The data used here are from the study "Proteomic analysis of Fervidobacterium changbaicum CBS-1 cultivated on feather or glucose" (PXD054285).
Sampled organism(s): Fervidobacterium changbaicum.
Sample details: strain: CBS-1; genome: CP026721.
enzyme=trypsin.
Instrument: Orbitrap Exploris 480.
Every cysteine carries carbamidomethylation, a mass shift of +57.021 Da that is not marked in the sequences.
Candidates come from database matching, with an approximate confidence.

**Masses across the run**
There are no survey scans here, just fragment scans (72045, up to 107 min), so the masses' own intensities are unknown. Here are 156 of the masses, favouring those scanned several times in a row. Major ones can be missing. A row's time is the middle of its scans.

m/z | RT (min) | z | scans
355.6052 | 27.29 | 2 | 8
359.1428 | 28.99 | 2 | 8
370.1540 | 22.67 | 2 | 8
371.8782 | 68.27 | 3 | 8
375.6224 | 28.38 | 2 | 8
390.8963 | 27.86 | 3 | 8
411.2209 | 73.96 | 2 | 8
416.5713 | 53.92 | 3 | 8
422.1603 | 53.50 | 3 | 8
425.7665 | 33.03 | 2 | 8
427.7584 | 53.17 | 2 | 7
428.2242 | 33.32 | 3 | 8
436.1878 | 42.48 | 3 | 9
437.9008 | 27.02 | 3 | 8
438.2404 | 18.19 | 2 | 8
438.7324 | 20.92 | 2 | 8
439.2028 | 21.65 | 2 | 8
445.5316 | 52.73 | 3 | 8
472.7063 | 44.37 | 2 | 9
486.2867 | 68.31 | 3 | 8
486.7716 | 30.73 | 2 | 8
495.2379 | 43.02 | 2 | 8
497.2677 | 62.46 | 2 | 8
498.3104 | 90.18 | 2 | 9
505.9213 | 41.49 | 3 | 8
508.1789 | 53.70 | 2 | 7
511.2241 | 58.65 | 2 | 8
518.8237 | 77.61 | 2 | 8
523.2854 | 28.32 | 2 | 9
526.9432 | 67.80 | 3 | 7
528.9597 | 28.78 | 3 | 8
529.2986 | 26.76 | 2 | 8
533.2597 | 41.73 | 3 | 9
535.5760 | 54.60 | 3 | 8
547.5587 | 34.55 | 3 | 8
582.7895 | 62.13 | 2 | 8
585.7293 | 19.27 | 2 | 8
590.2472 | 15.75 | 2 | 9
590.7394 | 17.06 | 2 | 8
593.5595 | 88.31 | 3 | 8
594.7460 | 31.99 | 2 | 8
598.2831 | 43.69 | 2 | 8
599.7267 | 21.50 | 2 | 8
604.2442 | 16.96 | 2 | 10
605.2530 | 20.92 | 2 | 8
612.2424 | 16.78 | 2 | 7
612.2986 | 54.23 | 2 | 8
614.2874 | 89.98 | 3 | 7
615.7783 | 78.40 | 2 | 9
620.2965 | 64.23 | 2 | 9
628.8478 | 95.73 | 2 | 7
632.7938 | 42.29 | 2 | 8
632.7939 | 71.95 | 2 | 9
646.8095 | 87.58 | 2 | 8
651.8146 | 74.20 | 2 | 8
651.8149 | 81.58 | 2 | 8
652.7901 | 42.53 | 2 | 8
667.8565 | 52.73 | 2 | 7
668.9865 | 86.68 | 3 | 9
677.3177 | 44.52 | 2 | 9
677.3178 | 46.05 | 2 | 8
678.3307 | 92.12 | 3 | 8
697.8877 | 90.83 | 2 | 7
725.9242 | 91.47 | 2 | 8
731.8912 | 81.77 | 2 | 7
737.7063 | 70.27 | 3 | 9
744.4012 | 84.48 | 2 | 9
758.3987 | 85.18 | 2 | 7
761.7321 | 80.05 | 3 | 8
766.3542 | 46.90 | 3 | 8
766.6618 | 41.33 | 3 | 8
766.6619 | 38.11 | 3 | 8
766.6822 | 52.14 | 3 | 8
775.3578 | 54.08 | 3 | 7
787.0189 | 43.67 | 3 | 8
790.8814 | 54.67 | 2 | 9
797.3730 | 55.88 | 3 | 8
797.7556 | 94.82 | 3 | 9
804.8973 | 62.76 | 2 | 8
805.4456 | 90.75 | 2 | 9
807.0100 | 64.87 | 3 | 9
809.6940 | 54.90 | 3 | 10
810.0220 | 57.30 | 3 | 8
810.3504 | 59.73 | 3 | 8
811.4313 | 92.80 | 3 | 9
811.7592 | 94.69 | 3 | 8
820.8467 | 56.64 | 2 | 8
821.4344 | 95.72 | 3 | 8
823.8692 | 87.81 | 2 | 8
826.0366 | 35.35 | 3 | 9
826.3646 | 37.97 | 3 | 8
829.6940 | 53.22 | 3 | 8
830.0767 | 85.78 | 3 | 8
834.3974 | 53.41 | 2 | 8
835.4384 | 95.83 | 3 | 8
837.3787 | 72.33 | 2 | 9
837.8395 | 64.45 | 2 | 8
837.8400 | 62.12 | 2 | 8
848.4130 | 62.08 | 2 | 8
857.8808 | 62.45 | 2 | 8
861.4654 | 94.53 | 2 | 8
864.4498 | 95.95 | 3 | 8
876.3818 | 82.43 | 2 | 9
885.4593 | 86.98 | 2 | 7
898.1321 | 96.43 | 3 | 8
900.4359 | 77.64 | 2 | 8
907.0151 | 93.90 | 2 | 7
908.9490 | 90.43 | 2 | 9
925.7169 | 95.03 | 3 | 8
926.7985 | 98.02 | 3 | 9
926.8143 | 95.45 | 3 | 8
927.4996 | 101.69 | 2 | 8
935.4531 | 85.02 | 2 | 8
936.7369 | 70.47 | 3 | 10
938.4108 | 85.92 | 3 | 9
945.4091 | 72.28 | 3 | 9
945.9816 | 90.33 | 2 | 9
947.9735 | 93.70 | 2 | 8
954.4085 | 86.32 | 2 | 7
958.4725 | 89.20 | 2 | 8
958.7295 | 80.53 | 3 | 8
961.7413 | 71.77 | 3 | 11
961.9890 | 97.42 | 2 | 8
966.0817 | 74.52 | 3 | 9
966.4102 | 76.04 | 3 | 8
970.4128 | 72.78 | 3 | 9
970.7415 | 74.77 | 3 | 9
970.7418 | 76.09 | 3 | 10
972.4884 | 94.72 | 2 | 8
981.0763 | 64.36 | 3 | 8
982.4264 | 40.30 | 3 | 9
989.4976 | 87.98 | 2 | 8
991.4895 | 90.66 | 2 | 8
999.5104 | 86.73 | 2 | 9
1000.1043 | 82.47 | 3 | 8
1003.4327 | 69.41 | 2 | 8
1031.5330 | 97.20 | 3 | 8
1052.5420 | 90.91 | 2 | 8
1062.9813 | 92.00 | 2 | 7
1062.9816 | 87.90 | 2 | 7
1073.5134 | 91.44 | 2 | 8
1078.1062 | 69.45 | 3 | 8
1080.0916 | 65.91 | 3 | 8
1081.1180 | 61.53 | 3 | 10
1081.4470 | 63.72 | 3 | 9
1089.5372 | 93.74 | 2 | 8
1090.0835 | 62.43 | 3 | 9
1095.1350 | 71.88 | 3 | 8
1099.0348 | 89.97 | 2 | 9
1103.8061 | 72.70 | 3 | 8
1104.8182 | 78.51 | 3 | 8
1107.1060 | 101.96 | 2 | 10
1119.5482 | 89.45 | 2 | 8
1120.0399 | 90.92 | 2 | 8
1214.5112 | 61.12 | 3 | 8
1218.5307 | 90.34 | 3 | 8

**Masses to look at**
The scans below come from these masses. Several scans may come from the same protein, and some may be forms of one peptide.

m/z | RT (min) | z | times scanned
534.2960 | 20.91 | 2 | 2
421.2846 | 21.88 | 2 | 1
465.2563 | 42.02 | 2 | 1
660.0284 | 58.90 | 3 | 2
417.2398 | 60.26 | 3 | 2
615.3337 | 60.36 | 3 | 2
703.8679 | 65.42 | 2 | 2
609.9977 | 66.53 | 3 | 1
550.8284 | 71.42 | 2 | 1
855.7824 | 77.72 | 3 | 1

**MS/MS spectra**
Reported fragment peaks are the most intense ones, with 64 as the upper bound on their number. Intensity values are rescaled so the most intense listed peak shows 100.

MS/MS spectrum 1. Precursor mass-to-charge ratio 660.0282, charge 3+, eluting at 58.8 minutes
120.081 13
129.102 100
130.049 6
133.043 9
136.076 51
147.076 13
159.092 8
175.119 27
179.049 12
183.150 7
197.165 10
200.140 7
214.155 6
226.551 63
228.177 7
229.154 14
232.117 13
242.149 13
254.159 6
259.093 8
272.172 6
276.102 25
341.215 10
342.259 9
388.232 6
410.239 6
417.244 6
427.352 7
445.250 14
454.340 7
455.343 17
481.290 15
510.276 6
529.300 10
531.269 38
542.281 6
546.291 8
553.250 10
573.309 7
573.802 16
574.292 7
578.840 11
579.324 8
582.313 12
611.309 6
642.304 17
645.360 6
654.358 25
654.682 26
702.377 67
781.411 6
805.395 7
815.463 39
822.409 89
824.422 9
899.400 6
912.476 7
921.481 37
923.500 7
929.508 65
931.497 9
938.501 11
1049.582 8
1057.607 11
Peptide matches:
1. RPNIPEDVKNLGVEIER (secure, 99%)
Fragment ions:
- 822.409: b7
- 702.377: y6
- 929.508: y8
- 815.463: y7
- 921.481: b8
- 175.119: y1
- 654.358: precursor-NH3^3+
- 573.802: b10-NH3^2+
- 481.290: b4
- 582.313: b10^2+
- 1057.607: y9
- 578.840: y10^2+
- 529.300: y9^2+
- 546.291: y4
- 1049.582: b9
- 573.309: b10-H2O^2+
- 805.395: b7-NH3
- 912.476: y8-NH3
- 417.244: y3
- 781.411: b14^2+
- 645.360: y5
- 254.159: b2

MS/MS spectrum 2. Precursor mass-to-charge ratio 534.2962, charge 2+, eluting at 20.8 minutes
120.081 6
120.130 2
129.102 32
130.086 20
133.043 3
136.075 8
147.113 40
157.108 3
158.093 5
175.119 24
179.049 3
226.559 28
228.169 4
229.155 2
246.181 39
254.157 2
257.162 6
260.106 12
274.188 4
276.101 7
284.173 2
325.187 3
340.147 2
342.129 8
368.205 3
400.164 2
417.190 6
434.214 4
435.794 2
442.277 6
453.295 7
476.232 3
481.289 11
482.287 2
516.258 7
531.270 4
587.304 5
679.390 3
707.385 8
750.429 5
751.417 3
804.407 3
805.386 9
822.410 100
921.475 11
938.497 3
Against scan 1, the neutral mass is about 910.48 Da lighter. Recurring here: scan 1's b4, b7 and b8.
Peptide matches:
1. RPNIPEDVK (secure, 99%)
Fragment ions:
- 822.410: b7
- 147.113: y1
- 246.181: y2
- 129.102: y1-H2O
- 130.086: y1-NH3
- 481.289: b4
- 921.475: b8
- 805.386: b7-NH3
- 707.385: b6
- 342.129: int PED
- 453.295: a4
- 587.304: y5
- 228.169: y2-H2O
- 804.407: b7-H2O
- 679.390: a6
- 368.205: b3
- 325.187: int PNI
- 229.155: y2-NH3

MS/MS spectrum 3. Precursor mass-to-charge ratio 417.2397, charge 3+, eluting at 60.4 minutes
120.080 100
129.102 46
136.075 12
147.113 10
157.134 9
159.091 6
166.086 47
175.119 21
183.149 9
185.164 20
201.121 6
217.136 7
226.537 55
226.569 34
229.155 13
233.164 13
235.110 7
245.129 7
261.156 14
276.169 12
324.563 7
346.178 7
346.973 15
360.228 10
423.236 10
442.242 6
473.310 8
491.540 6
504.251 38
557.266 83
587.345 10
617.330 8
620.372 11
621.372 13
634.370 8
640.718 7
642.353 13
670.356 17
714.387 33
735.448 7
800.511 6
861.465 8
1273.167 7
Peptide matches:
1. IFKFPLSANGR (secure, 99%)
Fragment ions:
- 120.080: Imm-F
- 504.251: y5
- 714.387: y7
- 175.119: y1
- 261.156: b2
- 233.164: a2
- 423.236: int FKF
- 861.465: y8
- 617.330: y6
- 346.178: y3

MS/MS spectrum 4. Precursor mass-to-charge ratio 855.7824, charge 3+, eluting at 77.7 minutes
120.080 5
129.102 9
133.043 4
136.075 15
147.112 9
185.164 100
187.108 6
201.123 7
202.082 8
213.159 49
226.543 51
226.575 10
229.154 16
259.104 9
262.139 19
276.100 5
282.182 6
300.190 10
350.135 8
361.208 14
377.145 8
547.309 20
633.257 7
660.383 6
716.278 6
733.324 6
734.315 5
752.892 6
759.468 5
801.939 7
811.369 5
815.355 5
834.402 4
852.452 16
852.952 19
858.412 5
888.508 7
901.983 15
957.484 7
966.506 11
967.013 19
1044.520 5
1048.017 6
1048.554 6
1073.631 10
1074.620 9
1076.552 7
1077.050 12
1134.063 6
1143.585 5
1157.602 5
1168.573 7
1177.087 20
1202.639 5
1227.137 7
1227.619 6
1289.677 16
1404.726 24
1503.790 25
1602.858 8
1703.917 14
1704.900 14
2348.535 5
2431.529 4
Peptide matches:
1. IVSNGYEVTVVDSEGKEVISVVDK (secure, 99%)
Fragment ions:
- 185.164: a2
- 213.159: b2
- 1503.790: y14
- 1404.726: y13
- 1177.087: y22^2+
- 547.309: y5
- 967.013: y18^2+ 13C
- 852.952: y16^2+ 13C
- 262.139: y2
- 1289.677: y12
- 852.452: y16^2+
- 901.983: y17^2+
- 136.075: Imm-Y
- 1703.917: y16
- 361.208: y3
- 1077.050: y20^2+ 13C
- 966.506: y18^2+
- 1073.631: y10
- 300.190: b3
- 259.104: int SNG
- 129.102: y1-H2O
- 147.112: y1
- 202.082: int SN
- 1602.858: y15
- 350.135: int GYE
- 1168.573: y22-NH3^2+
- 801.939: y15^2+
- 1076.552: y20^2+
- 201.123: int VT
- 888.508: y8
- 187.108: int VS
- 660.383: y6
- 282.182: b3-H2O
- 1143.585: b11-H2O
- 1044.520: b10-H2O
- 759.468: y7

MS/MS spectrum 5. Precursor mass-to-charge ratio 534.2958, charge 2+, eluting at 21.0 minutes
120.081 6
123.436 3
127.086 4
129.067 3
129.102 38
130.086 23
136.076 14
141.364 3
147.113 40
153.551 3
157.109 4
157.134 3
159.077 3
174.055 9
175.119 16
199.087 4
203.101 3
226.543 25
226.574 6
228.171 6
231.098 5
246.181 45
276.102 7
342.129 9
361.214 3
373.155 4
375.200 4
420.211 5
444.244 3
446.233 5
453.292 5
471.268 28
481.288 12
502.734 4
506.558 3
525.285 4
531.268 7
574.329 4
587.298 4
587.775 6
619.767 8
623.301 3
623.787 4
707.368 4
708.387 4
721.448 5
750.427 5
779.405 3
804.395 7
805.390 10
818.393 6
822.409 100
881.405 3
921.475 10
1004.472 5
The same precursor as scan 2 and at about the same time. Recurring here: that scan's b4, b7, b8, y1, y2 and y5.
Peptide matches:
1. RPNIPEDVK (probable, 95%)
Fragment ions:
- 822.409: b7
- 246.181: y2
- 147.113: y1
- 129.102: y1-H2O
- 130.086: y1-NH3
- 481.288: b4
- 805.390: b7-NH3
- 921.475: b8
- 342.129: int PED
- 804.395: b7-H2O
- 228.171: y2-H2O
- 453.292: a4
- 525.285: precursor-H2O^2+
- 587.298: y5

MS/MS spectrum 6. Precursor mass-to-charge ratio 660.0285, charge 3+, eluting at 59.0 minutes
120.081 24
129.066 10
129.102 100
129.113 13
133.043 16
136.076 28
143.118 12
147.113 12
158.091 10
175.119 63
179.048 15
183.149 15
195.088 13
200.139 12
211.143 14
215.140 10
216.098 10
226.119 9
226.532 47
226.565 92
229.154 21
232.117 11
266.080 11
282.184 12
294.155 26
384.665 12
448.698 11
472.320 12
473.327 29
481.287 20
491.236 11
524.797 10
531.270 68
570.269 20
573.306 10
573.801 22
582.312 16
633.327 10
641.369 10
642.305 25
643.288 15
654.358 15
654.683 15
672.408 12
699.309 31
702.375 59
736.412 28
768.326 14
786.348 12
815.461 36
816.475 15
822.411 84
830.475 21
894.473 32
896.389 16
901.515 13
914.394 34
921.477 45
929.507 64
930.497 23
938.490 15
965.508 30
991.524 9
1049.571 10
Same precursor as scan 1 and at about the same time. Recurring here: that scan's b7, b8, b9, b10^2+, y1, y6, y7 and y8.
Peptide matches:
1. RPNIPEDVKNLGVEIER (probable, 90%)
Fragment ions:
- 822.411: b7
- 929.507: y8
- 175.119: y1
- 702.375: y6
- 921.477: b8
- 815.461: y7
- 573.801: b10-NH3^2+
- 481.287: b4
- 582.312: b10^2+
- 654.358: precursor-NH3^3+
- 129.113: a1
- 573.306: b10-H2O^2+
- 158.091: y1-NH3
- 1049.571: b9

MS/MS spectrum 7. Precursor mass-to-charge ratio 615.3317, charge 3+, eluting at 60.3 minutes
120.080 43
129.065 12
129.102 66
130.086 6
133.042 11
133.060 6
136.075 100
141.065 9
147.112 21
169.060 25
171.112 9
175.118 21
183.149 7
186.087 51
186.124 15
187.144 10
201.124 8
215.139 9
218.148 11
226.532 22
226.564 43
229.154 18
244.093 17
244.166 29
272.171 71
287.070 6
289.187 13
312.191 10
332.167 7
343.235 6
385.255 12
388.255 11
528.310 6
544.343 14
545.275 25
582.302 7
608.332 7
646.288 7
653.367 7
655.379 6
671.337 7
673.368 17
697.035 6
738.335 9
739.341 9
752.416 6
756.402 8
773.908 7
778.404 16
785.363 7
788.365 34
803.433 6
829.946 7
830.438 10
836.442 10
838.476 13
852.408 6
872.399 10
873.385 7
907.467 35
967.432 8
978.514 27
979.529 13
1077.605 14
Peptide matches:
1. GQIM[Oxidation]LAHVAAYEGVVAAK (secure, 99%)
Fragment ions:
- 136.075: Imm-Y
- 129.102: y1-H2O
- 186.087: b2
- 244.166: y5^2+
- 978.514: y10
- 169.060: b2-NH3
- 147.112: y1
- 778.404: b15^2+
- 1077.605: y11
- 544.343: y6
- 289.187: y3
- 218.148: y2
- 388.255: y4
- 836.442: y8
- 201.124: y2-NH3
- 829.946: y16^2+
- 655.379: y7-H2O
- 130.086: y1-NH3

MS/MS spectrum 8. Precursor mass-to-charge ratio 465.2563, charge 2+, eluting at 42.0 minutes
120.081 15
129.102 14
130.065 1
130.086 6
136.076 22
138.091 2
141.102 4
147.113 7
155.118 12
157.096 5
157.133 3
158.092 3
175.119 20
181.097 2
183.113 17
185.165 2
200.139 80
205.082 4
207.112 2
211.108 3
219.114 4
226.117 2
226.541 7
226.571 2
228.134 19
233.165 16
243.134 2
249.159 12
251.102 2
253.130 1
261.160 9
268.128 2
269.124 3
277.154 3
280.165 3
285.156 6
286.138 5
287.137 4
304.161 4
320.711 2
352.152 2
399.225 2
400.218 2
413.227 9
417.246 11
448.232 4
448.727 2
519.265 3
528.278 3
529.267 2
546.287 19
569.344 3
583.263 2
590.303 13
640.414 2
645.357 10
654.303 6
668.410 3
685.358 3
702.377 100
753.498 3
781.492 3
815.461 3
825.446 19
Compared with scan 1, the neutral mass is about 1048.56 Da lighter. Shared peaks include scan 1's y1, y3, y4, y5, y6 and y7.
Peptide matches:
1. NLGVEIER (secure, 99%)
Fragment ions:
- 702.377: y6
- 200.139: a2
- 175.119: y1
- 228.134: b2
- 546.287: y4
- 129.102: int GV-CO
- 417.246: y3
- 645.357: y5
- 285.156: b3
- 157.096: int GV
- 286.138: int GVE
- 287.137: y2-NH3
- 304.161: y2
- 815.461: y7
- 211.108: b2-NH3
- 528.278: y4-H2O
- 158.092: y1-NH3
- 685.358: y6-NH3
- 400.218: y3-NH3
- 243.134: int EI
- 529.267: y4-NH3
- 399.225: y7-H2O^2+
- 268.128: b3-NH3

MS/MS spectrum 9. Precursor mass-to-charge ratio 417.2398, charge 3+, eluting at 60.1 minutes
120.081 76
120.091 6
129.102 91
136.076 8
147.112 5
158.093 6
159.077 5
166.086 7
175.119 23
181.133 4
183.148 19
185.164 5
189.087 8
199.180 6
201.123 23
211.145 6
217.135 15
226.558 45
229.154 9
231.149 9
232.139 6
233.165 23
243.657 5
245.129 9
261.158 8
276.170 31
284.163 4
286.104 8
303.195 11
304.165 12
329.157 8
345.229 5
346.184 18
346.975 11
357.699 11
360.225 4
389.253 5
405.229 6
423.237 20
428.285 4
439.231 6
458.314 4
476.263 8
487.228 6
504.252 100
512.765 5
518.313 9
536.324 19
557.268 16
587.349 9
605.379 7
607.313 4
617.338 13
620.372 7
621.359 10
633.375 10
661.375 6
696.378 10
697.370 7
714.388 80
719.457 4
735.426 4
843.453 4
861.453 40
Same precursor as scan 3 and at about the same time. Recurring here: that scan's b2, y1, y3, y5, y6, y7 and y8.
Peptide matches:
1. IFKFPLSANGR (secure, 99%)
Fragment ions:
- 504.252: y5
- 714.388: y7
- 120.081: Imm-F
- 861.453: y8
- 276.170: int FK
- 175.119: y1
- 233.165: a2
- 201.123: int LS
- 423.237: int FKF
- 536.324: b4
- 183.148: int PL-CO
- 346.184: y3
- 217.135: int FP-CO
- 617.338: y6
- 357.699: y7^2+
- 633.375: b5
- 696.378: y7-H2O
- 518.313: b4-H2O
- 245.129: int FP
- 261.158: b2
- 329.157: y3-NH3
- 605.379: a5
- 697.370: y7-NH3
- 158.093: y1-NH3
- 232.139: y2
- 211.145: int PL
- 487.228: y5-NH3
- 389.253: b3
- 159.077: int SA
- 843.453: y8-H2O

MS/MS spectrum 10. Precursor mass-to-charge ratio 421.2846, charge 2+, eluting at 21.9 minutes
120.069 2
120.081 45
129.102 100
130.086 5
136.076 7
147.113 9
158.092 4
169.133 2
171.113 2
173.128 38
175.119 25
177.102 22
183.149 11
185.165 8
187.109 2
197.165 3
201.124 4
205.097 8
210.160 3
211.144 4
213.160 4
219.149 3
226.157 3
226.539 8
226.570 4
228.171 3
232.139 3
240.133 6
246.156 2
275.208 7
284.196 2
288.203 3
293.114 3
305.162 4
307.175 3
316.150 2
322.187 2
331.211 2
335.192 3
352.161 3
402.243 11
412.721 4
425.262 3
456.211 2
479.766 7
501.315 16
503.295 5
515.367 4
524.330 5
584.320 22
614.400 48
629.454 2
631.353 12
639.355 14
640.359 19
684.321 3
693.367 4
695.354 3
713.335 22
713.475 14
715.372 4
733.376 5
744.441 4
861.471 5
Peptide matches:
1. KVLVAVGR (secure, 99%)
Fragment ions:
- 614.400: y6
- 175.119: y1
- 501.315: y5
- 713.475: y7
- 402.243: y4
- 158.092: y1-NH3
- 211.144: b2-NH3
- 210.160: b2-H2O
- 228.171: b2
- 232.139: y2
- 284.196: int LVA
- 331.211: y3

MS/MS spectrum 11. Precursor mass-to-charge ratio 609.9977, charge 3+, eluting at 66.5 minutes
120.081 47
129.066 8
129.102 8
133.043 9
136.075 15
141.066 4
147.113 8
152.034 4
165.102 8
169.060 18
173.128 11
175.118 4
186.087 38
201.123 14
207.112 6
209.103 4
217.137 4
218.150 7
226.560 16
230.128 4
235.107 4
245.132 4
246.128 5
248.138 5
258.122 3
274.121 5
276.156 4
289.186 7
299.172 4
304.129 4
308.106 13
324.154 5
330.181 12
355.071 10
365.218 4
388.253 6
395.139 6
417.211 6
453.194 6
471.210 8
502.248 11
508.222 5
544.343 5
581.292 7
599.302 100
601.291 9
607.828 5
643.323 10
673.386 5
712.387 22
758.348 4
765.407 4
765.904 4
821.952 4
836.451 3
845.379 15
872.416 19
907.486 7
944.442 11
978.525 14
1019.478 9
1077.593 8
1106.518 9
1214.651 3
Compared with scan 7, the neutral mass is about 16.00 Da lighter. Shared peaks include that scan's y1, y2, y3, y4, y6, y8, y10 and y11. Shifted by that mass, divided by the ion's charge: scan 7's y16^2+ to 821.952.
Peptide matches:
1. GQIMLAHVAAYEGVVAAK (secure, 99%)
Fragment ions:
- 186.087: b2
- 169.060: b2-NH3
- 136.075: Imm-Y
- 978.525: y10
- 201.123: y2-NH3
- 129.102: y1-H2O
- 147.113: y1
- 1077.593: y11
- 289.186: y3
- 218.150: y2
- 907.486: y9
- 388.253: y4
- 544.343: y6
- 607.828: y12^2+
- 673.386: y7
- 299.172: b3
- 765.904: y15^2+ 13C
- 765.407: y15^2+
- 821.952: y16^2+
- 836.451: y8
- 1214.651: y12
Another precursor seems to contribute: LSFCLPPEEK (2+, m/z 610.30): y2 276.156, y4 502.248, b4 508.222, y5 599.302, y6 712.387, y7 872.416, y9 1106.518

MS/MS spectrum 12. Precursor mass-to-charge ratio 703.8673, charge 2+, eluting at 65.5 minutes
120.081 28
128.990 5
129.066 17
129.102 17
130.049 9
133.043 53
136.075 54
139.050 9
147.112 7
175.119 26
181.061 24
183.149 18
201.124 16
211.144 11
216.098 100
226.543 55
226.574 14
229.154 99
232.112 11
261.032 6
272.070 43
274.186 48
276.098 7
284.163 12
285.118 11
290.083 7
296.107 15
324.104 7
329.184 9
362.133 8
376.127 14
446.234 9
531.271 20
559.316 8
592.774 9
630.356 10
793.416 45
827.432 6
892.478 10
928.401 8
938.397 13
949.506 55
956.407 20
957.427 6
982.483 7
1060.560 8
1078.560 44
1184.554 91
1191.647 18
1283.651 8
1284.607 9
Peptide matches:
1. TNIEGVYAIGDVR (secure, 99%)
Fragment ions:
- 216.098: b2
- 949.506: y9
- 136.075: Imm-Y
- 274.186: y2
- 793.416: y7
- 1078.560: y10
- 175.119: y1
- 531.271: y10-NH3^2+
- 1191.647: y11
- 892.478: y8
- 630.356: y6
- 446.234: y4
- 329.184: b3
- 559.316: y5

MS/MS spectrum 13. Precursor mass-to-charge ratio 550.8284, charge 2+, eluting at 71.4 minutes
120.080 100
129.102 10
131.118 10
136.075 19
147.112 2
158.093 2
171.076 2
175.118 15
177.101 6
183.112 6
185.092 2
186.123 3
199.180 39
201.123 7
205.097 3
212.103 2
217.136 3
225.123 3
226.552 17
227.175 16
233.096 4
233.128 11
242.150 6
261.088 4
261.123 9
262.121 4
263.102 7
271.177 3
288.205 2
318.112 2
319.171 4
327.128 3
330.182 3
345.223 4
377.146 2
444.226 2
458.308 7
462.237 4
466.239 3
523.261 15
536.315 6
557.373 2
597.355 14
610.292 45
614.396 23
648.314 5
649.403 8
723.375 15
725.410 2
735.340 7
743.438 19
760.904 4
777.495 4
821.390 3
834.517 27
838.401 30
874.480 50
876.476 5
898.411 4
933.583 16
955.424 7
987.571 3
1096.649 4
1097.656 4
Peptide matches:
1. LIMEGVIAVR (secure, 99%)
Fragment ions:
- 874.480: y8
- 199.180: a2
- 614.396: y6
- 743.438: y7
- 227.175: b2
- 175.118: y1
- 458.308: y4
- 345.223: y3
- 987.571: y9
- 318.112: int MEG
- 557.373: y5
- 158.093: y1-NH3

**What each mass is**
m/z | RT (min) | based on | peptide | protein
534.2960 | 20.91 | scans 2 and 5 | RPNIPEDVK | lpdA
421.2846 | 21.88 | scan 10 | KVLVAVGR | lpdA
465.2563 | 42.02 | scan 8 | NLGVEIER | lpdA
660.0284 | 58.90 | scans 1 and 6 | RPNIPEDVKNLGVEIER | lpdA
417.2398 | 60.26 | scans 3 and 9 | IFKFPLSANGR | lpdA
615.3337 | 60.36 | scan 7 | GQIM[Oxidation]LAHVAAYEGVVAAK | lpdA
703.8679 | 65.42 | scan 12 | TNIEGVYAIGDVR | lpdA
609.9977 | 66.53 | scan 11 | GQIMLAHVAAYEGVVAAK | lpdA
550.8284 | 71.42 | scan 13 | LIMEGVIAVR | lpdA
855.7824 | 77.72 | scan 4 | IVSNGYEVTVVDSEGKEVISVVDK | lpdA

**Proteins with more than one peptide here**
- Scans 1, 2, 3, 4, 5, 6, 7, 8, 9, 10, 11, 12 and 13: 9 peptides of Dihydrolipoyl dehydrogenase (lpdA, A0ABX5QR84). These scans cover residues 237-284, 294-324, 365-375 and 410-419 of its 455 residues.